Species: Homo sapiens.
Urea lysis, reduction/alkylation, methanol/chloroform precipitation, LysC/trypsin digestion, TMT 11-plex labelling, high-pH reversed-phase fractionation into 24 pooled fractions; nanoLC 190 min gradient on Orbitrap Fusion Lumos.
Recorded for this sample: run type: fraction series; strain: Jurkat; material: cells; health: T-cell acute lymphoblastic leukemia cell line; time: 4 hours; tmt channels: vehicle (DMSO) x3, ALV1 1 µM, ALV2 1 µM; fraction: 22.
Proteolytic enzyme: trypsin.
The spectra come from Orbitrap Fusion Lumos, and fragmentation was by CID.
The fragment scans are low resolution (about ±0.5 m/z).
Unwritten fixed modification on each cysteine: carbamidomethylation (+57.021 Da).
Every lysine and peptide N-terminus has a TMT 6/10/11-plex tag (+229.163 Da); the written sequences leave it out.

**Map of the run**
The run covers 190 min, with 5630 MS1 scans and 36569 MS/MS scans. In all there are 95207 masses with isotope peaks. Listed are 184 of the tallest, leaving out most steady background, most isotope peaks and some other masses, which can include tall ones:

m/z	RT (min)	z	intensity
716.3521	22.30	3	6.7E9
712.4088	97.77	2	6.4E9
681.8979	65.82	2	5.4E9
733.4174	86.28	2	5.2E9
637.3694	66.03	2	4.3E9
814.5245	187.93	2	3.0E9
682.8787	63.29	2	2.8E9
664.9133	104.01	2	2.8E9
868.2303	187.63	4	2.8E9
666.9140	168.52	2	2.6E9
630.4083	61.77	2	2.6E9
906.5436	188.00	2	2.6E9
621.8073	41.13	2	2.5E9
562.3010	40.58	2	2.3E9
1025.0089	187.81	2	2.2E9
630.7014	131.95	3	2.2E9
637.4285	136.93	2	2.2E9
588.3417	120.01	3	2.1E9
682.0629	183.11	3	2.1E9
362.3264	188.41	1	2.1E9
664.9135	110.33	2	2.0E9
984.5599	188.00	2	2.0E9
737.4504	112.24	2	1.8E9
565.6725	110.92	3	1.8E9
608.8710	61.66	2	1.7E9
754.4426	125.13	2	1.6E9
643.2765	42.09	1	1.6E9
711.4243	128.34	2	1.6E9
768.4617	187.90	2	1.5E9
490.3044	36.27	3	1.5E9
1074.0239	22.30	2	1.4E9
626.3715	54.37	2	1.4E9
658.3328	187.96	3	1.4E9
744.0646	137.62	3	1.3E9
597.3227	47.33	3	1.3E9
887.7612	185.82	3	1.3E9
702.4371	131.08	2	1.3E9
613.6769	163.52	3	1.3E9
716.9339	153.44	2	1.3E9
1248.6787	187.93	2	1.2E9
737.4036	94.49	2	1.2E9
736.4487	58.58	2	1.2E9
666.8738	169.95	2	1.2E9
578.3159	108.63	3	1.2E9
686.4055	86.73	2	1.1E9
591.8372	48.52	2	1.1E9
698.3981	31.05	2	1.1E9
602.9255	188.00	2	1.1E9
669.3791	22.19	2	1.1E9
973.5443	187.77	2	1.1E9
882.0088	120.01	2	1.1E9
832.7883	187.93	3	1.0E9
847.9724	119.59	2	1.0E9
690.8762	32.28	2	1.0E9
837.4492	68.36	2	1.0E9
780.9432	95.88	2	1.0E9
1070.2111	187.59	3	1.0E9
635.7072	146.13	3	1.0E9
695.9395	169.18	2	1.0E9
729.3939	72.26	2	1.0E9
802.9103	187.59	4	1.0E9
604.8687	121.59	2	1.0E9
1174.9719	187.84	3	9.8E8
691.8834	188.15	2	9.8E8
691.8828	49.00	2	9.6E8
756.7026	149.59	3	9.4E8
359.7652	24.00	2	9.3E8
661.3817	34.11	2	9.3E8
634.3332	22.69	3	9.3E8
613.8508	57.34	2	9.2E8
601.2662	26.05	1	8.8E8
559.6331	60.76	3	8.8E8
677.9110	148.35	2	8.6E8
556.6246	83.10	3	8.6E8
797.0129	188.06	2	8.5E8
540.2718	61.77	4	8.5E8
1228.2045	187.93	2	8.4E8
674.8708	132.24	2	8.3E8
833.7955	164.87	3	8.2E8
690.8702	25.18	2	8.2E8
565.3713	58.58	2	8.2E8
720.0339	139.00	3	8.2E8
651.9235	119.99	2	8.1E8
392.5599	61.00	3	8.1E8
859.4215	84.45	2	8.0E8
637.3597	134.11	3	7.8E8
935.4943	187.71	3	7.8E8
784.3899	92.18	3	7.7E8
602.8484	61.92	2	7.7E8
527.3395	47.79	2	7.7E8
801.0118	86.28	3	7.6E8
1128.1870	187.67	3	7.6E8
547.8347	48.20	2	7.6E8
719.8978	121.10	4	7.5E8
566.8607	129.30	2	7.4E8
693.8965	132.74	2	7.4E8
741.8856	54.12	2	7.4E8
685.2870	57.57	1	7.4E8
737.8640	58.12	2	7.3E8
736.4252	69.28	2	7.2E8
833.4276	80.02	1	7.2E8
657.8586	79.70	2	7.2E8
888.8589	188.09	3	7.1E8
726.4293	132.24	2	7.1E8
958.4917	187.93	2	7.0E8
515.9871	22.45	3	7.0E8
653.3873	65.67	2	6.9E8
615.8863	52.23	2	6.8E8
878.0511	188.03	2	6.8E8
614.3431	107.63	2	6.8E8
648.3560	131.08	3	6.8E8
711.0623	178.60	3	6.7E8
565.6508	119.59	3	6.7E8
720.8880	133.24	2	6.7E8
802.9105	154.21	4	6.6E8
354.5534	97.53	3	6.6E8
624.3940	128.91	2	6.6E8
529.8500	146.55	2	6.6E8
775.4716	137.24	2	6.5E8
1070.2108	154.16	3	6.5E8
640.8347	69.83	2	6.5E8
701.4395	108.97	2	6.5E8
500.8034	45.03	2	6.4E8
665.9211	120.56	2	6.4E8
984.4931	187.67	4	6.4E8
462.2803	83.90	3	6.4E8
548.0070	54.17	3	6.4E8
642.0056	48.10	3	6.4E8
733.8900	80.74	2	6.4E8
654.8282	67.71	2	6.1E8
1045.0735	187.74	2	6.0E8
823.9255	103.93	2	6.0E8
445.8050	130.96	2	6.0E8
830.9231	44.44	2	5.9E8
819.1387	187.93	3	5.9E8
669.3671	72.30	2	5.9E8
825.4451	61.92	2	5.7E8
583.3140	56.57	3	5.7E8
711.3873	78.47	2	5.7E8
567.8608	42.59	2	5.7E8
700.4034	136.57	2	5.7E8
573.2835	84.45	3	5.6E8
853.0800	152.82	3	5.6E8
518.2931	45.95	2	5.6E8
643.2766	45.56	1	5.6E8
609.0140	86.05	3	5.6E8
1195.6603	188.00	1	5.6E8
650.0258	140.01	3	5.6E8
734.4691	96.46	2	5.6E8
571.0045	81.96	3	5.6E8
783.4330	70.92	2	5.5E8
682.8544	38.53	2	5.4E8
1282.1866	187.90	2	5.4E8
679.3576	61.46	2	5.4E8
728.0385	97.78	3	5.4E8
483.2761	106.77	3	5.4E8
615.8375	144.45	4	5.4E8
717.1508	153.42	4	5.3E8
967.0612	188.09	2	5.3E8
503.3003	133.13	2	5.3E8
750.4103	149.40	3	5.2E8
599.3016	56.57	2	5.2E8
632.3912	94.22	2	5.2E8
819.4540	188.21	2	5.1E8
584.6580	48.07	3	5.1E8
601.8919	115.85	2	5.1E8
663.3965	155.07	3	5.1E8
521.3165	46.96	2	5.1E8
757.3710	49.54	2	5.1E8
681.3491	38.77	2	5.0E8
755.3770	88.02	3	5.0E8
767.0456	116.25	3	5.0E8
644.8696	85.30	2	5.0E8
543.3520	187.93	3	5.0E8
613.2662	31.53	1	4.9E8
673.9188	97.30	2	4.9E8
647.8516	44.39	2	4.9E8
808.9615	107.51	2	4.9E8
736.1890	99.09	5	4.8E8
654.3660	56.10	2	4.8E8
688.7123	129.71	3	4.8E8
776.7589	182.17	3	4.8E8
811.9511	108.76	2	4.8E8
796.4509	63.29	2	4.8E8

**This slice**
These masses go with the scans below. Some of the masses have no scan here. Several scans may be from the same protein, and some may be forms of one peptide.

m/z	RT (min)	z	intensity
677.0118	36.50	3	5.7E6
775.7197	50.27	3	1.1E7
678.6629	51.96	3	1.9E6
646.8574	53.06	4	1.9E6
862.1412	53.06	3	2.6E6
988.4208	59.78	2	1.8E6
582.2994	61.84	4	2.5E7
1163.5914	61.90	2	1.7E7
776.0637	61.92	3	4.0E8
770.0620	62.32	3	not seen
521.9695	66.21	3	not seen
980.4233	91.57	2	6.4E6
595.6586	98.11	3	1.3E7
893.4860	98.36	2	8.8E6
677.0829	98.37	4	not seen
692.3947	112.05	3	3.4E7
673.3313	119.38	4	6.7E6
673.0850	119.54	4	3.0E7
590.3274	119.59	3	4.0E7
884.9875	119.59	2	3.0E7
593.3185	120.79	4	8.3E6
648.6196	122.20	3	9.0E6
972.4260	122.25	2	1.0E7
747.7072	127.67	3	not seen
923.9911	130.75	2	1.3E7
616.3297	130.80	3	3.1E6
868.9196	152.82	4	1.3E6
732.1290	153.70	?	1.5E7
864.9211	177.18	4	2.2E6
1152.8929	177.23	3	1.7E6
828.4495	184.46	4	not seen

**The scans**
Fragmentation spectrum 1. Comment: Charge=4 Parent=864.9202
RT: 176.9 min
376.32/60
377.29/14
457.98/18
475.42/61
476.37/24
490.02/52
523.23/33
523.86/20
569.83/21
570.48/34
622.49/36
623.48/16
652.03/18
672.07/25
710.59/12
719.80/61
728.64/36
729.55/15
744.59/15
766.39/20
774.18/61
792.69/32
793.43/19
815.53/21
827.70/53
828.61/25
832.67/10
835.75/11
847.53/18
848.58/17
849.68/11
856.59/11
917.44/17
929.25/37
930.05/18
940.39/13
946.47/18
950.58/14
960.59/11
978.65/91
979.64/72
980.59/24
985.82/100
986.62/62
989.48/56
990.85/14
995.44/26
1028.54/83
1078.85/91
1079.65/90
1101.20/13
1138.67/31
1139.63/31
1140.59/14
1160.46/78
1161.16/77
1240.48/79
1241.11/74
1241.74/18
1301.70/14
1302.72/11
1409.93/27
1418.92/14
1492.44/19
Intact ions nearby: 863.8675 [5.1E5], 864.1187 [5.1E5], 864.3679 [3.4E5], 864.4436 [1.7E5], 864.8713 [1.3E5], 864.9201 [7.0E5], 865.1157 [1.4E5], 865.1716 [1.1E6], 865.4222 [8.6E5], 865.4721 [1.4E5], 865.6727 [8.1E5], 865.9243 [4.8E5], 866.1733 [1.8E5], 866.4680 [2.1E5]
Fragment matches:
y(1): 376.32
y(1) 13C: 377.29
b(7)^2: 457.98
y(2): 475.42
y(2) 13C: 476.37
y(7)^2: 490.02
b(8)^2: 523.23
y(8)^2: 569.83
y(3): 622.49
y(3) 13C: 623.48
b(11)^2: 672.07
b(12)^2: 728.64
y(10)^2: 744.59
y(5): 766.39
b(13)^2: 792.69
b(16)^2: 929.25
y(7)-H2O: 960.59
y(7): 978.65
y(7) 13C: 979.64
b(17)^2: 985.82
b(8)-NH3: 1028.54
b(18)^2: 1078.85
y(8): 1138.67
b(19)^2: 1160.46
b(20)^2: 1240.48
y(9): 1301.70
y(9) 13C: 1302.72
Likeliest peptide: SHGSTSQMPEALQASDLWYCPDGSFVK
Confidence: 99%
Alternatives: none found

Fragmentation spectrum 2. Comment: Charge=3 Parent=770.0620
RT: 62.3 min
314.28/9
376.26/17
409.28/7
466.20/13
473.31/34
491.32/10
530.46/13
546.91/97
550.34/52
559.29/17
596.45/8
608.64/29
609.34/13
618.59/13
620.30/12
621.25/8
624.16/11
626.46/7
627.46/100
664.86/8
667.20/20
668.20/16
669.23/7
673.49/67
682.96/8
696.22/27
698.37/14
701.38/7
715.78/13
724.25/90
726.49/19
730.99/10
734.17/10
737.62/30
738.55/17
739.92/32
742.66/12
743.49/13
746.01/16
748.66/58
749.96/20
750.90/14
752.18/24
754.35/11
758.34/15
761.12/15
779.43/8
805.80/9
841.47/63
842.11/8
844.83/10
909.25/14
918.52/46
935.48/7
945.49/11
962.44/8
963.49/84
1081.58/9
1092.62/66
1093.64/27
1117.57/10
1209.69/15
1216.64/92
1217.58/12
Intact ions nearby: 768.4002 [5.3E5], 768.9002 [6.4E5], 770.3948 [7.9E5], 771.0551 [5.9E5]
Fragment matches:
y(4)^2: 314.28
y(1): 376.26
y(2): 473.31
y(3): 530.46
y(10)^2: 546.91
y(11)^2: 596.45
y(4): 627.46
y(13)^2: 673.49
b(12)-H2O^2: 682.96
y(5): 698.37
y(15)^2: 737.62
b(16)^2: 841.47
b(18)^2: 918.52
a(7): 935.48
b(7)-H2O: 945.49
b(7): 963.49
y(10): 1092.62
y(10) 13C: 1093.64
b(9): 1117.57
b(10): 1216.64
b(10) 13C: 1217.58
Likeliest peptide: MEEESGAPGVPS[-18.0106]GNGAPGPK
Confidence: 80%
Alternatives: none found

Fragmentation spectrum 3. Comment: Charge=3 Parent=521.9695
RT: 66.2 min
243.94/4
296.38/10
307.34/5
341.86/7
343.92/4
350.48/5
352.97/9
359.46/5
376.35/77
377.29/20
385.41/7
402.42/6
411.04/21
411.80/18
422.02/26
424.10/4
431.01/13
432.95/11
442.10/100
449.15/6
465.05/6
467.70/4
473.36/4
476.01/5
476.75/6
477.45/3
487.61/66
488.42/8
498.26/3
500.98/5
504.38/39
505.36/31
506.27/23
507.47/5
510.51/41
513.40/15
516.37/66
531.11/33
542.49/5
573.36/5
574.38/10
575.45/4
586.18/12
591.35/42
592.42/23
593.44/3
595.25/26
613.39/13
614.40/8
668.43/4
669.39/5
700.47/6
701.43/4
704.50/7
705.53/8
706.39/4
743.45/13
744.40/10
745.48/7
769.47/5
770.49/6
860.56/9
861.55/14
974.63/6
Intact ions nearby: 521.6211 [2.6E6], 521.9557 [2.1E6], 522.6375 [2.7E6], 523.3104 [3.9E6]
Fragment matches:
y(3)^2: 296.38
b(5)^2: 307.34
y(4)^2: 352.97
y(1): 376.35
y(1) 13C: 377.29
b(7)-H2O^2: 422.02
b(7)^2: 431.01
y(5)^2: 432.95
b(8)^2: 487.61
y(2): 504.38
prec-H2O^3: 516.37
b(9)^2: 531.11
b(4): 542.49
y(3)-H2O: 573.36
y(3): 591.35
b(10)^2 or b(5)-H2O: 595.25
b(5): 613.39
b(6): 700.47
y(4): 704.50
b(7): 860.56
Likeliest peptide: VAAAASCLSQK
Confidence: 99%
Alternatives: none found

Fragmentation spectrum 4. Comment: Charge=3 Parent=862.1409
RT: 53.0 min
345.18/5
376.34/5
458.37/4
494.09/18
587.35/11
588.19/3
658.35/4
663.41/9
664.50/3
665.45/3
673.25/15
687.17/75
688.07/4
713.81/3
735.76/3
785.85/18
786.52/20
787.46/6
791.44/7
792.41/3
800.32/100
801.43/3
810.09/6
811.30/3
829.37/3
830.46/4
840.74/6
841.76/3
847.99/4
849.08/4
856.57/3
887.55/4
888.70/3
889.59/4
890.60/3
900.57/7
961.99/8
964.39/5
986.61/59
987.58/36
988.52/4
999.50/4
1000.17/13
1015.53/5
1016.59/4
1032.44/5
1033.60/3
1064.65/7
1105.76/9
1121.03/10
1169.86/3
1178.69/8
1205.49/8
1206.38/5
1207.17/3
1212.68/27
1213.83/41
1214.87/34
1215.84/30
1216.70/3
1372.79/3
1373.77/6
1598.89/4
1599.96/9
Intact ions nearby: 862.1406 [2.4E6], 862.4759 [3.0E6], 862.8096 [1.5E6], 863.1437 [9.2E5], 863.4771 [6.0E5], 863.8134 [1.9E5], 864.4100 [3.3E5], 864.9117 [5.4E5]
Fragment matches:
b(1): 345.18
y(1): 376.34
b(2): 458.37
y(7)^2: 494.09
b(3): 587.35
b(3) 13C: 588.19
b(4): 658.35
y(4): 663.41
y(4) 13C: 664.50
b(8)^2: 687.17
y(10)^2: 785.85
b(5): 786.52
b(5) 13C: 787.46
b(10)^2: 800.32
b(6): 887.55
b(6) 13C: 888.70
y(6): 889.59
b(13)^2: 961.99
y(7): 986.61
y(7) 13C: 987.58
y(14)^2: 999.50
b(7): 1015.53
b(7) 13C: 1016.59
y(16)^2: 1121.03
y(9): 1212.68
b(8): 1372.79
b(10): 1598.89
Likeliest peptide: DIEAQTQKPEPPESAEK
Confidence: 99%
Alternatives: none found

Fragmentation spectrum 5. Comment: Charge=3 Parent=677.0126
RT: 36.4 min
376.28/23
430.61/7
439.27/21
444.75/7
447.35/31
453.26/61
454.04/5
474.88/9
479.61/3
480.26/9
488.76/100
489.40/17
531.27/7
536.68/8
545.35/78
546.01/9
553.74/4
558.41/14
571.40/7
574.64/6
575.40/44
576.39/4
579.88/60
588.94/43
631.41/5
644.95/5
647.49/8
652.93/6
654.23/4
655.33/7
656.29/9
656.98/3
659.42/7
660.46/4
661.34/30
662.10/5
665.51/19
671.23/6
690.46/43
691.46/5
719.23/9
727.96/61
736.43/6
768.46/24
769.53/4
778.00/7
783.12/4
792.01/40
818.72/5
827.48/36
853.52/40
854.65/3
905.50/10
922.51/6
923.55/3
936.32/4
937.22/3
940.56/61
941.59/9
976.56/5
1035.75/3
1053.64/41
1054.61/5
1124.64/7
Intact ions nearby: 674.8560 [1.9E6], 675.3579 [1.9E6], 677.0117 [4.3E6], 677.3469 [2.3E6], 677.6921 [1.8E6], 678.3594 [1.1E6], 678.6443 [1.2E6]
Fragment matches:
y(1): 376.28
y(2): 447.35
b(5)^2: 453.26
b(6)^2: 488.76
b(7)^2: 545.35
y(3)-NH3: 558.41
y(3): 575.40
y(3) 13C: 576.39
b(8)-H2O^2: 579.88
b(8)^2: 588.94
y(9)^2: 631.41
b(9)-H2O^2: 661.34
y(4): 690.46
y(4) 13C: 691.46
b(10)-H2O^2 or b(10)-NH3^2: 719.23
b(10)^2: 727.96
b(4): 768.46
b(4) 13C: 769.53
b(11)^2: 792.01
b(12)^2: 827.48
y(5): 853.52
y(5) 13C: 854.65
b(5): 905.50
y(6)-H2O: 922.51
y(6): 940.56
y(6) 13C: 941.59
b(6): 976.56
y(7): 1053.64
y(7) 13C: 1054.61
y(8): 1124.64
Likeliest peptide: CYTNHALSYDQAK
Confidence: 99%
Alternatives: none found

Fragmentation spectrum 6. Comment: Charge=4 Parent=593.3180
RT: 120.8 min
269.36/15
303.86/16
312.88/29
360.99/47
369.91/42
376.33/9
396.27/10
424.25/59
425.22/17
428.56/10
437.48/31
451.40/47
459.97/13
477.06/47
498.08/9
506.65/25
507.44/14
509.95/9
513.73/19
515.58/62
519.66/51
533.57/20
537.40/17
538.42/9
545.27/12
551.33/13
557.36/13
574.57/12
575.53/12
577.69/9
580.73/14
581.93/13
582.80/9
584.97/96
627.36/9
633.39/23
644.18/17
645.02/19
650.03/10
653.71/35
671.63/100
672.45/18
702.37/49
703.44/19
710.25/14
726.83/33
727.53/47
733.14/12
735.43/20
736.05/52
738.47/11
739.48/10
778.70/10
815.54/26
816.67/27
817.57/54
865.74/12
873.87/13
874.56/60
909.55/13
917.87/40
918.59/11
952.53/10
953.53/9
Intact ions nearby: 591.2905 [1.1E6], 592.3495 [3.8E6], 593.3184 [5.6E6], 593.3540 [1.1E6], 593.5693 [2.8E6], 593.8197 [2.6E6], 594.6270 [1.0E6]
Fragment matches:
b(3)^2: 269.36
b(4)^2: 312.88
y(3): 360.99
b(5)^2: 369.91
a(2): 396.27
b(2): 424.25
b(2) 13C: 425.22
b(6)^2: 451.40
b(7)^2: 515.58
b(11)^3: 519.66
y(9)^2: 533.57
b(3): 537.40
b(9)^2: 653.71
y(11)^2: 671.63
y(6): 702.37
y(6) 13C: 703.44
y(12)^2: 735.43
b(5): 738.47
b(11)^2: 778.70
y(7): 815.54
y(14)^2: 873.87
y(15)^2: 917.87
y(8): 952.53
Likeliest peptide: GHLSNYQYLLHLNNLADR
Confidence: 99%
Alternatives: none found

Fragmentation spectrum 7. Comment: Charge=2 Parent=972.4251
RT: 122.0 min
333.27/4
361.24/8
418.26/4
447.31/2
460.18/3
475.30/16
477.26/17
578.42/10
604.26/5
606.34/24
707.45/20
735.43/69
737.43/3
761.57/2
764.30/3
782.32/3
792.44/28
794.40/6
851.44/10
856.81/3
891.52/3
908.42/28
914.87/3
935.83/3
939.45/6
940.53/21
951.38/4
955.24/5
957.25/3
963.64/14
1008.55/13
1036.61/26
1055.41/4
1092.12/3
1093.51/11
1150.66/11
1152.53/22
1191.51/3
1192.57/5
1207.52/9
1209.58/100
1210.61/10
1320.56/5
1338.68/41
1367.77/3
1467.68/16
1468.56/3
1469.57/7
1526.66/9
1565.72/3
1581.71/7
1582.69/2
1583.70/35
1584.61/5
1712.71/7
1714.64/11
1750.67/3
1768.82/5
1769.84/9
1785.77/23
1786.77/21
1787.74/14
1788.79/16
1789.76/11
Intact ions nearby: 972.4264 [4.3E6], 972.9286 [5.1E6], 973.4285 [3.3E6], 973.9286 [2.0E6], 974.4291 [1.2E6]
Fragment matches:
a(1): 333.27
b(1): 361.24
b(2): 418.26
a(3): 447.31
y(4)-NH3: 460.18
b(3): 475.30
y(4): 477.26
a(4): 578.42
y(5) or b(4): 606.34
a(5): 707.45
b(5): 735.43
y(6): 737.43
b(6): 792.44
y(7): 794.40
y(8): 851.44
y(9)-NH3: 891.52
y(9): 908.42
prec-H2O^2: 963.64
a(8): 1008.55
b(8): 1036.61
y(10): 1055.41
b(9): 1093.51
b(10): 1150.66
y(11): 1152.53
y(12)-H2O: 1191.51
y(12)-NH3: 1192.57
b(11): 1207.52
y(12): 1209.58
y(12) 13C: 1210.61
y(13) or b(12): 1338.68
b(13): 1467.68
b(13) 13C: 1468.56
y(14): 1469.57
y(15): 1526.66
y(16)-H2O: 1565.72
b(14): 1581.71
b(14) 13C: 1582.69
y(16): 1583.70
y(16) 13C: 1584.61
b(15): 1712.71
b(16): 1769.84
Likeliest peptide: MGGMEGPFGGGMENMGR
Confidence: 99%
Alternatives: none found

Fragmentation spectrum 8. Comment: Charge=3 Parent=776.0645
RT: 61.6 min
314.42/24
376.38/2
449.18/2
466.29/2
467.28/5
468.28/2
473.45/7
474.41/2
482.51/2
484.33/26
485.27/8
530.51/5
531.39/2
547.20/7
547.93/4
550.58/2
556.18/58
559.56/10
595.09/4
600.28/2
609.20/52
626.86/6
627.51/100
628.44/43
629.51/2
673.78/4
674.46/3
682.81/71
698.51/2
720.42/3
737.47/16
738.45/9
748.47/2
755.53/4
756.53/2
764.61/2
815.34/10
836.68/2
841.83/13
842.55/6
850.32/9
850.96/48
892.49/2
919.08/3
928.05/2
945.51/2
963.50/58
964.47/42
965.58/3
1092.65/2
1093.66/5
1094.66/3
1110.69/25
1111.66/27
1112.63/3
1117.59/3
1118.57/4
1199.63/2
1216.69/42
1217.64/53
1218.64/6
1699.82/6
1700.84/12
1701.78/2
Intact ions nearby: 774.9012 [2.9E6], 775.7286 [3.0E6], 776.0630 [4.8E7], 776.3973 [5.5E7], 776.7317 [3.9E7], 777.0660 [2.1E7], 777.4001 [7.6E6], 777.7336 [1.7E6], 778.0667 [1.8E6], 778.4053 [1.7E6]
Fragment matches:
y(4)^2: 314.42
y(1): 376.38
y(2): 473.45
y(2) 13C: 474.41
y(3): 530.51
y(3) 13C: 531.39
y(10)^2: 556.18
b(9)^2: 559.56
b(10)^2: 609.20
y(4): 627.51
y(4) 13C: 628.44
y(13)^2: 682.81
y(5): 698.51
y(15)-H2O^2 or y(6)-H2O: 737.47
b(4): 748.47
y(6): 755.53
y(6) 13C: 756.53
b(15)^2: 815.34
b(16)-H2O^2 or b(16)-NH3^2: 841.83
b(16)^2: 850.32
b(6): 892.49
b(7)-H2O: 945.51
b(7): 963.50
b(7) 13C: 964.47
y(10)-NH3: 1093.66
y(10)-NH3 13C: 1094.66
y(10): 1110.69
b(9): 1117.59
b(10): 1216.69
b(16): 1699.82
Likeliest peptide: MEEESGAPGVPSGNGAPGPK
Confidence: 99%
Alternatives: none found

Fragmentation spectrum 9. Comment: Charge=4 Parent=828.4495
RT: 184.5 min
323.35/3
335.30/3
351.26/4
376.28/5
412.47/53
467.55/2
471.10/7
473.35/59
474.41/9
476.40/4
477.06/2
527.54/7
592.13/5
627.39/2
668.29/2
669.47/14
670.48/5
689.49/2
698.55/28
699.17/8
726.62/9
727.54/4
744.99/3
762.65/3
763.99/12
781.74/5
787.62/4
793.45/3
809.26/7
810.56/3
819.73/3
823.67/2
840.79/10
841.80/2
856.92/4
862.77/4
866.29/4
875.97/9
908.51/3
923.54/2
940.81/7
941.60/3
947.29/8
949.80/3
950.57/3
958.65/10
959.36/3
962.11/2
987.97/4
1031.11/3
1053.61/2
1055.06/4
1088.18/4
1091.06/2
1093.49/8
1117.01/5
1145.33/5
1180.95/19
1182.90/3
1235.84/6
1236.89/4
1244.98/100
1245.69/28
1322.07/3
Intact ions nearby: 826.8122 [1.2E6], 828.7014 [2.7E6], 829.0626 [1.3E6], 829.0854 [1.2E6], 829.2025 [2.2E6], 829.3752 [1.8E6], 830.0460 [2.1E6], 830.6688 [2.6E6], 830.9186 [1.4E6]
Fragment matches:
y(1): 376.28
y(6)^2: 412.47
y(2): 473.35
y(2) 13C: 474.41
b(4): 627.39
y(4): 669.47
y(4) 13C: 670.48
b(5): 698.55
y(5): 726.62
y(5) 13C: 727.54
b(6)-NH3: 810.56
y(6): 823.67
b(14)^2: 840.79
b(7): 940.81
y(17)^2: 958.65
b(16)^2: 962.11
b(8): 1053.61
b(18)^2: 1088.18
b(20)^2: 1145.33
b(21)^2: 1180.95
b(9): 1182.90
b(22)^2: 1244.98
Likeliest peptide: QVAVAELLENVGQVNEHDGGAQPGPVPK
Confidence: 99%
Alternatives: none found

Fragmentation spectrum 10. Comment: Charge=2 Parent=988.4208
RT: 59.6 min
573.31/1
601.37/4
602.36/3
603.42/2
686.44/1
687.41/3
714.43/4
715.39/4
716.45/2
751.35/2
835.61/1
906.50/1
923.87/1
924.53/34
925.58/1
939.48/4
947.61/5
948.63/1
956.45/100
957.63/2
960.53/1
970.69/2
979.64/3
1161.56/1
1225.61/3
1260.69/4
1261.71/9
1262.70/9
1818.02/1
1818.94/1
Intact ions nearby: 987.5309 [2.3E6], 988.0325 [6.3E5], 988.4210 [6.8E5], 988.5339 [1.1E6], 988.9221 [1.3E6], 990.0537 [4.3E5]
Fragment matches:
y(9): 924.53
y(9) 13C: 925.58
prec-H2O^2: 979.64
y(12): 1225.61
Likeliest peptide: M[+15.9949]GGMEGPFGGGM[+15.9949]ENMGR
Confidence: 20%
Alternatives: M[+15.9949]GGMEGPFGGGMENM[+15.9949]GR (prob. 15%); MGGM[+15.9949]EGPFGGGM[+15.9949]ENMGR (prob. 15%); MGGM[+15.9949]EGPFGGGMENM[+15.9949]GR (prob. 10%)

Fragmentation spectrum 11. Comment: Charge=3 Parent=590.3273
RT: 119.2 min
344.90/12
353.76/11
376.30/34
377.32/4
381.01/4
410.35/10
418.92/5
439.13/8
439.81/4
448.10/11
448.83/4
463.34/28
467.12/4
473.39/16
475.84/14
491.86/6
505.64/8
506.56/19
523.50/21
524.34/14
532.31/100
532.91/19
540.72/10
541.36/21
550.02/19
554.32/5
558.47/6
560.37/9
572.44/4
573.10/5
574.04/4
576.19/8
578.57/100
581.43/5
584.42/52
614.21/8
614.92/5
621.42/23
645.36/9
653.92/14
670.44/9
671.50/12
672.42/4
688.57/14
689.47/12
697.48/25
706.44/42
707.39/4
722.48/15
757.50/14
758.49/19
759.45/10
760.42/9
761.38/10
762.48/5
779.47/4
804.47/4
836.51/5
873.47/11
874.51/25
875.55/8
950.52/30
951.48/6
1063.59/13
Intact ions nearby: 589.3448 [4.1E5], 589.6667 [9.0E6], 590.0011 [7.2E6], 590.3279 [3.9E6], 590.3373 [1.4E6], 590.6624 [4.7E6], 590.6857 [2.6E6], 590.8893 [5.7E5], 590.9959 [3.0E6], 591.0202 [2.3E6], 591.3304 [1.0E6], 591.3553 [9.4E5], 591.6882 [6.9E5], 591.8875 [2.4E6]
Fragment matches:
y(4)^2: 353.76
y(1): 376.30
b(1): 377.32
b(6)^2: 418.92
y(2): 463.34
b(7)^2: 475.84
b(8)-H2O^2: 523.50
b(8)^2: 532.31
y(3)-H2O: 560.37
y(3): 578.57
prec-H2O^3: 584.42
b(3): 621.42
b(10)^2: 653.92
y(4): 706.44
y(4) 13C: 707.39
b(4): 722.48
b(5): 779.47
b(6): 836.51
b(7): 950.52
b(7) 13C: 951.48
b(8): 1063.59
Likeliest peptide: FMITGGNLQDSK
Confidence: 99%
Alternatives: none found

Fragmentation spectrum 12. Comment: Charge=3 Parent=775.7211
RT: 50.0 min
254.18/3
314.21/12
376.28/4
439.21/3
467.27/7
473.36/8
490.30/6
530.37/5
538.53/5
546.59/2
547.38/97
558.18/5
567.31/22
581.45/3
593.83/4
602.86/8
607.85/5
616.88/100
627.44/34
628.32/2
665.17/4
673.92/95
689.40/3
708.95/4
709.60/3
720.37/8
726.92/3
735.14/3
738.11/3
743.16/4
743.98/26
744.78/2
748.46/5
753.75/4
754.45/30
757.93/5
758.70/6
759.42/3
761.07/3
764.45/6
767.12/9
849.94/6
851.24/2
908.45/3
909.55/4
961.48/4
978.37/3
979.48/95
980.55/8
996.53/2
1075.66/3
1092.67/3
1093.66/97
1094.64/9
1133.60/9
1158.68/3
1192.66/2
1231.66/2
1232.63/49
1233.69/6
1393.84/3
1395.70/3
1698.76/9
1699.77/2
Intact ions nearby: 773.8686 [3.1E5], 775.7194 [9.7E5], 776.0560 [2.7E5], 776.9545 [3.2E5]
Against scan 8, the neutral mass is about 1.03 Da lighter. Shared peaks include scan 8's b(16)^2, y(1), y(2), y(3), y(4) and y(4)^2.
Fragment matches:
y(4)^2: 314.21
y(1): 376.28
y(2): 473.36
y(3): 530.37
y(10)^2: 547.38
b(9)^2: 567.31
b(10)-H2O^2: 607.85
b(10)^2: 616.88
y(4): 627.44
y(4) 13C: 628.32
y(13)^2: 673.92
b(12)^2: 708.95
y(14)^2: 709.60
y(15)^2: 738.11
b(4): 764.45
b(16)^2: 849.94
b(6): 908.45
y(8): 909.55
b(7)-H2O: 961.48
b(7): 979.48
b(7) 13C: 980.55
y(9): 996.53
y(10)-H2O: 1075.66
y(10): 1093.66
y(10) 13C: 1094.64
b(9): 1133.60
y(11): 1192.66
b(10): 1232.63
b(10) 13C: 1233.69
b(16): 1698.76
b(16) 13C: 1699.77
Likeliest peptide: M[+15.9949]EEESGAPGVPSGN[-17.0265]GAPGPK
Confidence: 60%
Alternatives: none found

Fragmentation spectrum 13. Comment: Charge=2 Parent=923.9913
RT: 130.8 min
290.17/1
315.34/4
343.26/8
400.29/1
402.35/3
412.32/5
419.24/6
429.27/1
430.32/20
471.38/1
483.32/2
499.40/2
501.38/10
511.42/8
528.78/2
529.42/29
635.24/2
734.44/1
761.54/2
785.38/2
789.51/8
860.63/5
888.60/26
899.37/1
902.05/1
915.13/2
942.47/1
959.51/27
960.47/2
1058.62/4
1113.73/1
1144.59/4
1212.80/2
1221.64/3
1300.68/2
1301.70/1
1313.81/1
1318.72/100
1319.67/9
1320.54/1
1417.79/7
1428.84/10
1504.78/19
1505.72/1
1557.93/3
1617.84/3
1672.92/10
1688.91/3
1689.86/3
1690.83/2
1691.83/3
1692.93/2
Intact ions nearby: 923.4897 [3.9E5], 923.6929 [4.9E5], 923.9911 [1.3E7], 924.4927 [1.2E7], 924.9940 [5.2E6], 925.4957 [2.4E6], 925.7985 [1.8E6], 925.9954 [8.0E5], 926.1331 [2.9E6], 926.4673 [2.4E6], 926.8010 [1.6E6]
Fragment matches:
y(2): 290.17
a(1): 315.34
b(1): 343.26
a(2): 402.35
b(2)-H2O: 412.32
y(3): 419.24
b(2): 430.32
a(3): 501.38
b(3)-H2O: 511.42
b(3): 529.42
y(6): 734.44
b(5): 789.51
a(6): 860.63
b(6): 888.60
prec-H2O^2: 915.13
y(8): 959.51
y(8) 13C: 960.47
y(9): 1058.62
b(8): 1113.73
b(9): 1212.80
y(10): 1221.64
y(11)-H2O: 1300.68
b(10): 1313.81
y(11): 1318.72
y(11) 13C: 1319.67
y(12): 1417.79
b(11): 1428.84
y(13): 1504.78
y(13) 13C: 1505.72
b(12): 1557.93
b(13): 1672.92
Likeliest peptide: LSVPYVPQVTDEDR
Confidence: 99%
Alternatives: none found

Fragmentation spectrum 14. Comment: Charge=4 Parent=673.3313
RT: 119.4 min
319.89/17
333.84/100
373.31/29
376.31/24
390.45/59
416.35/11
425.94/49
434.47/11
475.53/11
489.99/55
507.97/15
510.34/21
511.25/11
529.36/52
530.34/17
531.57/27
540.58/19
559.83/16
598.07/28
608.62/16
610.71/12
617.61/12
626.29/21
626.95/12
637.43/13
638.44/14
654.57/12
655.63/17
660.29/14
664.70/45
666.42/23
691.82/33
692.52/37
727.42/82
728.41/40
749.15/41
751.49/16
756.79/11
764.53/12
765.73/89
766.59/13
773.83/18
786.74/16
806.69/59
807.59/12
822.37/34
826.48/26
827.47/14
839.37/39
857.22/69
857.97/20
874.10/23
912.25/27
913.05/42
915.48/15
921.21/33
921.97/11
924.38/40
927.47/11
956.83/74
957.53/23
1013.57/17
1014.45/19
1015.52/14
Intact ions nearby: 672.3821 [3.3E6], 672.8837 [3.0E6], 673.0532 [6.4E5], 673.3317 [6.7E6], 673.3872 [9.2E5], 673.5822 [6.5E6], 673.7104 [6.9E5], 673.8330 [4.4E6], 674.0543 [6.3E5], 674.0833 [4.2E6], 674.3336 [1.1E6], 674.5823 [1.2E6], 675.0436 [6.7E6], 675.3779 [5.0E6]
Fragment matches:
b(4)^2: 333.84
y(3): 373.31
b(5)^2: 390.45
b(2): 416.35
b(6)^2: 425.94
b(7)^2: 489.99
y(9)^2: 507.97
y(4): 510.34
b(3): 529.36
b(3) 13C: 530.34
b(8)^2: 540.58
b(9)^2: 598.07
b(4): 666.42
b(11)^2: 691.82
y(6): 727.42
y(6) 13C: 728.41
y(13)^2: 749.15
b(12)^2: 765.73
y(14)^2: 806.69
y(7): 826.48
y(7) 13C: 827.47
b(13)^2: 839.37
y(15)^2: 857.22
y(16)^2: 921.21
y(8): 927.47
y(17)^2: 956.83
y(9): 1014.45
y(9) 13C: 1015.52
Likeliest peptide: DALHLAQTN[+0.9840]GMFFSTVGCHPTR
Confidence: 95%
Alternatives: none found

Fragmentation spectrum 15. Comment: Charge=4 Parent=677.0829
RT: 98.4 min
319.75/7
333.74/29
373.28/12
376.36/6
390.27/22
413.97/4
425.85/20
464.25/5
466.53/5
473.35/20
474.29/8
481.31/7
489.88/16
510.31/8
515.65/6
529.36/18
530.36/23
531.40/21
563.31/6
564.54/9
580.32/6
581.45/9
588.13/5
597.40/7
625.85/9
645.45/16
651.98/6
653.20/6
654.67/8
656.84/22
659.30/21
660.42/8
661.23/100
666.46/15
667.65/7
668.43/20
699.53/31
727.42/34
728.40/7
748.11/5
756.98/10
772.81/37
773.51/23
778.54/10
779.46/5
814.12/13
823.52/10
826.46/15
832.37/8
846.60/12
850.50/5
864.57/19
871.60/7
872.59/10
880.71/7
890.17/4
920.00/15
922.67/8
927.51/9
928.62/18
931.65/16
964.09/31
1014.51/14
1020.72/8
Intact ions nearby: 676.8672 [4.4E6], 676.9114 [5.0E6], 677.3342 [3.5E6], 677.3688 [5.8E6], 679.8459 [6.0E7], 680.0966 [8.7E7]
Against scan 14, the neutral mass is about 15.01 Da heavier. The peaks in common include scan 14's b(6)^2, b(7)^2, y(3), y(4), y(6), y(7), y(8) and y(9). Shifted by that mass, divided by the ion's charge: scan 14's b(11)^2 to 699.53, b(12)^2 to 772.81, b(13)^2 to 846.60, y(13)^2 to 756.98, y(14)^2 to 814.12.
Fragment matches:
b(4)^2: 333.74
y(3): 373.28
b(5)^2: 390.27
b(6)^2: 425.85
y(8)^2: 464.25
b(7)^2: 489.88
y(4): 510.31
b(3): 529.36
y(10)^2: 581.45
b(9)^2: 597.40
b(10)^2: 625.85
b(4): 666.46
b(4) 13C: 667.65
b(11)^2: 699.53
y(6): 727.42
y(13)^2: 756.98
b(12)^2: 772.81
y(14)^2: 814.12
y(7): 826.46
b(13)^2: 846.60
b(6): 850.50
y(15)^2: 864.57
b(14)^2: 890.17
y(8): 927.51
y(16)^2: 928.62
b(15)-H2O^2: 931.65
y(17)^2: 964.09
y(9): 1014.51
y(18)^2: 1020.72
Likeliest peptide: DALHLAQTNGM[+15.9949]FFSTVGCHPTR
Confidence: 99%
Alternatives: none found

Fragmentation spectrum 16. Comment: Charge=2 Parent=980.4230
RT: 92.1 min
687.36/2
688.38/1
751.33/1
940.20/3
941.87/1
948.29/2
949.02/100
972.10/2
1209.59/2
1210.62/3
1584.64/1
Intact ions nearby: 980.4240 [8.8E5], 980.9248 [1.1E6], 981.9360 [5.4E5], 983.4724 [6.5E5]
Fragment matches:
b(5): 751.33
y(12): 1209.59
Likeliest peptide: M[+15.9949]GGMEGPFGGGMENMGR
Confidence: 40%
Alternatives: MGGM[+15.9949]EGPFGGGMENMGR (prob. 20%)

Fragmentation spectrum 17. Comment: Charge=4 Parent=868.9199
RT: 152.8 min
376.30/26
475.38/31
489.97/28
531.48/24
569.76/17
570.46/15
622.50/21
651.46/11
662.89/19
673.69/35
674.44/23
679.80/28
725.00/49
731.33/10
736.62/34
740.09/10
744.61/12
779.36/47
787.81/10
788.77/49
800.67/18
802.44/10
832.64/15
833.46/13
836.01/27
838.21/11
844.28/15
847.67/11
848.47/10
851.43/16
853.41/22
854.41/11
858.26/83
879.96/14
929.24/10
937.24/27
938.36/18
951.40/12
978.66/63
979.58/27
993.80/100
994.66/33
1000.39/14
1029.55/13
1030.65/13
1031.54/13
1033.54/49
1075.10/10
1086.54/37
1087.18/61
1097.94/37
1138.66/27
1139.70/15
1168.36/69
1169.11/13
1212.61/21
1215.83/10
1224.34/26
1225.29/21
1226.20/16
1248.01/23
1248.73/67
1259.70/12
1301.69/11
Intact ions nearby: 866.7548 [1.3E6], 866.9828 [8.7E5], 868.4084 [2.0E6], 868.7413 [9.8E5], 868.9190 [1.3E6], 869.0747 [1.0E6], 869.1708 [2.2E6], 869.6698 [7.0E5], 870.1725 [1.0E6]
Relative to scan 1, the neutral mass is about 16.00 Da heavier. Shared peaks include scan 1's y(1), y(2), y(3), y(7), y(7)^2, y(8), y(9) and y(10)^2. Moved by the same mass, divided by the ion's charge: that scan's b(8)^2 to 531.48, b(11)^2 to 679.80, b(12)^2 to 736.62, b(13)^2 to 800.67, b(16)^2 to 937.24.
Fragment matches:
y(1): 376.30
y(2): 475.38
y(7)^2: 489.97
b(8)^2: 531.48
y(3): 622.50
y(9)^2: 651.46
b(11)^2: 679.80
b(12)^2: 736.62
y(10)^2: 744.61
b(13)^2: 800.67
b(14)^2: 836.01
b(16)^2: 937.24
y(7): 978.66
y(7) 13C: 979.58
b(17)^2: 993.80
b(18)^2: 1086.54
y(8): 1138.66
y(8) 13C: 1139.70
b(19)^2: 1168.36
b(20)^2: 1248.01
y(9): 1301.69
Likeliest peptide: SHGSTSQM[+15.9949]PEALQASDLWYCPDGSFVK
Confidence: 99%
Alternatives: none found

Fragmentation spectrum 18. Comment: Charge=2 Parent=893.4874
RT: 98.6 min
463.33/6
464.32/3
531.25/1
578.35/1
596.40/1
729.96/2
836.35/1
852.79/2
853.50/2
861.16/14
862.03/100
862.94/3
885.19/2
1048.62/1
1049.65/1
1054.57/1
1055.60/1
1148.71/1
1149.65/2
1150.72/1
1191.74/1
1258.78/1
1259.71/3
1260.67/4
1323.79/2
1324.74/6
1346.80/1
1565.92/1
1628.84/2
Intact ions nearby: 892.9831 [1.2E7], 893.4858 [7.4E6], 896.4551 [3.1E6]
Fragment matches:
y(2): 463.33
y(3): 578.35
Likeliest peptide: FM[+15.9949]ITGGNLQDSK isolated at M+1
Confidence: 70%
Alternatives: none found

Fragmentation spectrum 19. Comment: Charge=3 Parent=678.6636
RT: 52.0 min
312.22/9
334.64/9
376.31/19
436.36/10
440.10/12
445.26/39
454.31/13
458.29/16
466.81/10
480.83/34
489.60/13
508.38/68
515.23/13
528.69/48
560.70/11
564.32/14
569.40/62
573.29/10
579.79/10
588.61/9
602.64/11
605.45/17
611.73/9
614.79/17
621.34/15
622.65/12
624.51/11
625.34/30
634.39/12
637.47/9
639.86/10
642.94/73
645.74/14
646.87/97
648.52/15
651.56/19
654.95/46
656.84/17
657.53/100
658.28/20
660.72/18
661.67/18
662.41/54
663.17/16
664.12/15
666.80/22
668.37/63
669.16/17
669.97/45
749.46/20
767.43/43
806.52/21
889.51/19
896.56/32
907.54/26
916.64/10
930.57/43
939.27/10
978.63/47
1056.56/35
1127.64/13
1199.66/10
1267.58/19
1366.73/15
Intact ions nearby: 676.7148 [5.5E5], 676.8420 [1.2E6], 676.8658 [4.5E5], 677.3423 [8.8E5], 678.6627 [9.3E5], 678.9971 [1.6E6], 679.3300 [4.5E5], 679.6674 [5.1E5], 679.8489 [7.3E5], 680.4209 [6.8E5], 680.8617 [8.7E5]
Fragment matches:
y(2): 312.22
b(2) or y(12)^3: 458.29
b(8)-H2O^2: 480.83
y(4): 508.38
y(8)^2: 528.69
y(9)^2: 564.32
b(3): 605.45
y(10)^2: 614.79
b(10)-H2O^2: 625.34
b(10)^2 or y(11)-H2O^2: 634.39
b(4): 662.41
y(5): 668.37
b(5): 749.46
y(6): 767.43
b(6): 806.52
b(7)-H2O: 889.51
y(7): 896.56
b(7): 907.54
b(15)^2: 930.57
b(8): 978.63
y(8): 1056.56
y(9): 1127.64
b(10): 1267.58
b(11): 1366.73
Likeliest peptide: EVFGSGTACQ[+0.9840]VCPVHR
Confidence: 99%
Alternatives: none found

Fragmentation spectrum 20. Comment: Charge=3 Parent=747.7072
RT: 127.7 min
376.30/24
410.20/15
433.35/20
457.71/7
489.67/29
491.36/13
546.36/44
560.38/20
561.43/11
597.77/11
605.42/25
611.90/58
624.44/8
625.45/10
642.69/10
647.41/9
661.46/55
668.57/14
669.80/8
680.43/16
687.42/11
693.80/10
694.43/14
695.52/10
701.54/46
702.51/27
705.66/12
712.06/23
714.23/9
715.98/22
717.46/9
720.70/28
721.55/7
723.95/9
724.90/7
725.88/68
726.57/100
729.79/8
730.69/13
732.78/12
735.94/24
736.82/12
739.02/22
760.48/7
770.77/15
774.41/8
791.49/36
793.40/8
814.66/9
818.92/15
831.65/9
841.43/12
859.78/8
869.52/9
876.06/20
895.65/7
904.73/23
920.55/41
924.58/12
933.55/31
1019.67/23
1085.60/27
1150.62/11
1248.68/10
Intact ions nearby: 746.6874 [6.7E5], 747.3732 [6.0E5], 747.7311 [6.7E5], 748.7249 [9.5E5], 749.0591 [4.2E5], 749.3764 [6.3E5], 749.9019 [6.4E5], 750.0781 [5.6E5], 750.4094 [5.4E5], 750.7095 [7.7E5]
Fragment matches:
y(1): 376.30
y(2): 491.36
b(7)^2: 546.36
y(3): 605.42
b(8)^2: 611.90
b(9)^2: 661.46
b(4): 694.43
b(10)^2: 725.88
y(10)^2 or y(4)-NH3: 774.41
y(4): 791.49
b(11)^2: 818.92
b(12)^2: 876.06
y(5): 920.55
b(13)-H2O^2: 924.58
b(13)^2: 933.55
y(6): 1019.67
y(7): 1150.62
Likeliest peptide: TFTDHM[+15.9949]LMVEWNDK
Confidence: 99%
Alternatives: none found

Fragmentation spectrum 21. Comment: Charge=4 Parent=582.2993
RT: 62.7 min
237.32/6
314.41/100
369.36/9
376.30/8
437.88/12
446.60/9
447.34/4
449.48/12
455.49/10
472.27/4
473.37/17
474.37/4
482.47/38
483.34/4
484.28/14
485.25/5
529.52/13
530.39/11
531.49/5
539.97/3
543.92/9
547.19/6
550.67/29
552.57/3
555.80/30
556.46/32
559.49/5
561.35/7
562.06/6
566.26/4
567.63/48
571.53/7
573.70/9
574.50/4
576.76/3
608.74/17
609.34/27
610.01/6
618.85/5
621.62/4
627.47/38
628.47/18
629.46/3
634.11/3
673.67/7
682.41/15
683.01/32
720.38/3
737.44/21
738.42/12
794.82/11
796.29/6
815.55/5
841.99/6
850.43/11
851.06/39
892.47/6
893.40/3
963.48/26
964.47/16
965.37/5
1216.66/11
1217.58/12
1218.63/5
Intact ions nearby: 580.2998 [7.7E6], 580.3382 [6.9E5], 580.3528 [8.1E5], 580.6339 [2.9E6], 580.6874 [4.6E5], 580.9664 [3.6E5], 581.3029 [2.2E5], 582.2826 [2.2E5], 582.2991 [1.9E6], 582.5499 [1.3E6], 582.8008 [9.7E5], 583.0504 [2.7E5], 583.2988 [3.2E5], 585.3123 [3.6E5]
The same neutral mass as scan 8, at another charge. The peaks in common include that scan's b(10)^2, b(16)^2, y(1), y(2), y(4), y(4)^2, y(10)^2 and y(13)^2.
Fragment matches:
y(2)^2: 237.32
y(4)^2: 314.41
y(1): 376.30
b(2)-H2O: 472.27
y(2): 473.37
y(2) 13C: 474.37
b(7)^2: 482.47
y(10)^2: 555.80
b(10)^2: 608.74
y(4): 627.47
y(4) 13C: 628.47
y(12)^2: 634.11
y(13)^2: 682.41
y(6)-H2O or y(15)-H2O^2: 737.44
b(16)^2: 850.43
b(6): 892.47
b(6) 13C: 893.40
b(7): 963.48
b(7) 13C: 964.47
b(10): 1216.66
Likeliest peptide: MEEESGAPGVPSGNGAPGPK
Confidence: 90%
Alternatives: none found

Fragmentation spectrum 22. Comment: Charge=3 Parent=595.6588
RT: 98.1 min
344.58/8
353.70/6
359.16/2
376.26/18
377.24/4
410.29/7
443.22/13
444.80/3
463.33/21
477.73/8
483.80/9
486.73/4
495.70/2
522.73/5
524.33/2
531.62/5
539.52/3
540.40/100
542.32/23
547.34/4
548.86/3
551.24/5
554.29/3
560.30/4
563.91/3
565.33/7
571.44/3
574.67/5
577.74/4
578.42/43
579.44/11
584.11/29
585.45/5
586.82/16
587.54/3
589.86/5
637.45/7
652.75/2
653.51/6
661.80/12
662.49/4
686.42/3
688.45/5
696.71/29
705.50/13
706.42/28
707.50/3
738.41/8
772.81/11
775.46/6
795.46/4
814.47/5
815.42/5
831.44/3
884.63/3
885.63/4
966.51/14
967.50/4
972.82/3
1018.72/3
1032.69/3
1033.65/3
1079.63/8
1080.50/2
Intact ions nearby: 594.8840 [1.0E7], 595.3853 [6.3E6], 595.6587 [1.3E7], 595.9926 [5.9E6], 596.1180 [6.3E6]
Compared with scan 11, this peptide measures about 15.99 Da heavier. Shared peaks include scan 11's y(1), y(2), y(3) and y(4). Moved by the same mass, divided by the ion's charge: that scan's b(3) to 637.45, b(4) to 738.41, b(5) to 795.46, b(7) to 966.51, b(7)^2 to 483.80.
Fragment matches:
y(1): 376.26
y(2): 463.33
b(7)^2: 483.80
b(8)^2: 540.40
y(3)-H2O: 560.30
y(3): 578.42
y(3) 13C: 579.44
b(3): 637.45
b(10)^2: 661.80
y(4)-H2O: 688.45
b(11)^2: 705.50
y(4): 706.42
y(4) 13C: 707.50
b(4): 738.41
b(5): 795.46
b(7): 966.51
b(7) 13C: 967.50
b(8): 1079.63
b(8) 13C: 1080.50
Likeliest peptide: FM[+15.9949]ITGGNLQDSK
Confidence: 99%
Alternatives: none found

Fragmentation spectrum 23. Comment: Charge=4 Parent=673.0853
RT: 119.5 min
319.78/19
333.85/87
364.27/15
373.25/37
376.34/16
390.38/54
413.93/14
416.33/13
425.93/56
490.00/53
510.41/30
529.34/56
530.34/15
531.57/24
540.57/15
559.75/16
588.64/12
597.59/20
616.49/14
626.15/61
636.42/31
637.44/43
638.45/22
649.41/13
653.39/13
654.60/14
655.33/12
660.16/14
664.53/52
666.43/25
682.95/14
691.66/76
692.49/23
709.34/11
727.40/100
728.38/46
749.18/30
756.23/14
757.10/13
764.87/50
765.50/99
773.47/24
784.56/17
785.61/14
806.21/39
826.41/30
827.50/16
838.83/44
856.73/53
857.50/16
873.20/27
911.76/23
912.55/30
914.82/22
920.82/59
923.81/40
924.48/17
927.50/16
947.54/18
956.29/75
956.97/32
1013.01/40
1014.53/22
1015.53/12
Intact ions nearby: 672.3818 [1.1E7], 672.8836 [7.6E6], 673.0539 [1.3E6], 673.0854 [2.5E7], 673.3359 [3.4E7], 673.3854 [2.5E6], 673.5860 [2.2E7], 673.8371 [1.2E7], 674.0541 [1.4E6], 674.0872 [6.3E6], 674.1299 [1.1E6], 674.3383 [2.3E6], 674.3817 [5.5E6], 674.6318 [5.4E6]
Compared with scan 14, the neutral mass is about 0.98 Da lighter. Shared peaks include that scan's y(6), y(7), y(8), y(9), y(13)^2, y(14)^2, y(15)^2 and y(16)^2.
Fragment matches:
b(4)^2: 333.85
y(6)^2: 364.27
y(3): 373.25
b(5)^2: 390.38
y(7)^2: 413.93
b(2): 416.33
b(6)^2: 425.93
b(7)^2: 490.00
y(4): 510.41
b(3): 529.34
b(3) 13C: 530.34
b(8)^2: 540.57
b(9)^2: 597.59
b(10)^2: 626.15
b(4): 666.43
b(11)^2: 691.66
y(6)-H2O: 709.34
y(6): 727.40
y(6) 13C: 728.38
y(13)^2: 749.18
b(12)^2: 764.87
y(14)^2: 806.21
y(7): 826.41
y(7) 13C: 827.50
b(13)^2: 838.83
y(15)^2: 856.73
b(14)-H2O^2: 873.20
y(16)^2: 920.82
y(8): 927.50
y(17)^2: 956.29
y(9): 1014.53
y(9) 13C: 1015.53
Likeliest peptide: DALHLAQTNGMFFSTVGCHPTR
Confidence: 99%
Alternatives: none found

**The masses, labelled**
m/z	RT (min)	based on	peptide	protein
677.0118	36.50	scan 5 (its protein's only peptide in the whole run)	CYTNHALSYDQAK	EXOG (rests on one peptide)
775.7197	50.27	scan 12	M[+15.9949]EEESGAPGVPSGN[-17.0265]GAPGPK (uncertain)	HNRNPM, if the peptide is right
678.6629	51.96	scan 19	EVFGSGTACQ[+0.9840]VCPVHR	BCAT2
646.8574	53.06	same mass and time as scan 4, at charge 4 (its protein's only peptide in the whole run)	DIEAQTQKPEPPESAEK	PPP1R18 (rests on one peptide)
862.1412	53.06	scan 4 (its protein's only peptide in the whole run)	DIEAQTQKPEPPESAEK	PPP1R18 (rests on one peptide)
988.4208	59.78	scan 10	M[+15.9949]GGMEGPFGGGM[+15.9949]ENMGR (only a guess)	HNRNPM, if the peptide is right
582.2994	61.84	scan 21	MEEESGAPGVPSGNGAPGPK	HNRNPM
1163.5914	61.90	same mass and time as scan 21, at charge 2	MEEESGAPGVPSGNGAPGPK	HNRNPM
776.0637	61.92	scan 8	MEEESGAPGVPSGNGAPGPK	HNRNPM
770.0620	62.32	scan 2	MEEESGAPGVPS[-18.0106]GNGAPGPK (uncertain)	HNRNPM, if the peptide is right
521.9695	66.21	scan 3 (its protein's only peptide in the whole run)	VAAAASCLSQK	CCNB2 (rests on one peptide)
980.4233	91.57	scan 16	M[+15.9949]GGMEGPFGGGMENMGR (only a guess)	HNRNPM, if the peptide is right
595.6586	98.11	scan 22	FM[+15.9949]ITGGNLQDSK	TATDN1
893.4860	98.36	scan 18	FM[+15.9949]ITGGNLQDSK isolated at M+1 (uncertain)	TATDN1, if the peptide is right
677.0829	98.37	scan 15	DALHLAQTNGM[+15.9949]FFSTVGCHPTR	TATDN1
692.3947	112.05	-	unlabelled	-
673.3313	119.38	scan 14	DALHLAQTN[+0.9840]GMFFSTVGCHPTR	TATDN1
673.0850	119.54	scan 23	DALHLAQTNGMFFSTVGCHPTR	TATDN1
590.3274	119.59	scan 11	FMITGGNLQDSK	TATDN1
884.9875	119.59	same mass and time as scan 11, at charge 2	FMITGGNLQDSK	TATDN1
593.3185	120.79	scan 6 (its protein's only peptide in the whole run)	GHLSNYQYLLHLNNLADR	NSMAF (rests on one peptide)
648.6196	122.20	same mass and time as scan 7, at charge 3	MGGMEGPFGGGMENMGR	HNRNPM
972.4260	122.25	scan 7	MGGMEGPFGGGMENMGR	HNRNPM
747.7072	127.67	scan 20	TFTDHM[+15.9949]LMVEWNDK	BCAT2
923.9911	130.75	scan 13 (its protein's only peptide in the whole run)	LSVPYVPQVTDEDR	EFR3A (rests on one peptide)
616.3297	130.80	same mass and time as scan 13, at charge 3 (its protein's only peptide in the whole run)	LSVPYVPQVTDEDR	EFR3A (rests on one peptide)
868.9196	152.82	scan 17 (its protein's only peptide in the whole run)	SHGSTSQM[+15.9949]PEALQASDLWYCPDGSFVK	FKBPL (rests on one peptide)
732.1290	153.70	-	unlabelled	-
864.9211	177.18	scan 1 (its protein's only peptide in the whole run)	SHGSTSQMPEALQASDLWYCPDGSFVK	FKBPL (rests on one peptide)
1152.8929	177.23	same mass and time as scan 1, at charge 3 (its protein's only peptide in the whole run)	SHGSTSQMPEALQASDLWYCPDGSFVK	FKBPL (rests on one peptide)
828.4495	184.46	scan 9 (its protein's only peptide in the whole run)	QVAVAELLENVGQVNEHDGGAQPGPVPK	WFS1 (rests on one peptide)

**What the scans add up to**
- Scans 7, 8 and 21: 2 peptides of Heterogeneous nuclear ribonucleoprotein M (HNRNPM, P52272). These scans cover residues 18-37 and 346-362 of its 730 residues. Scans 2, 10, 12 and 16 may belong here too.
- Scans 11, 14, 15, 22 and 23: 2 peptides of Deoxyribonuclease TATDN1 (TATDN1, Q6P1N9). These scans cover residues 47-80 of its 297 residues. Scan 18 may belong here too.
- Scans 19 and 20: 2 peptides of Branched-chain-amino-acid aminotransferase, mitochondrial (BCAT2, O15382). These scans cover residues 60-73 and 334-349 of its 392 residues.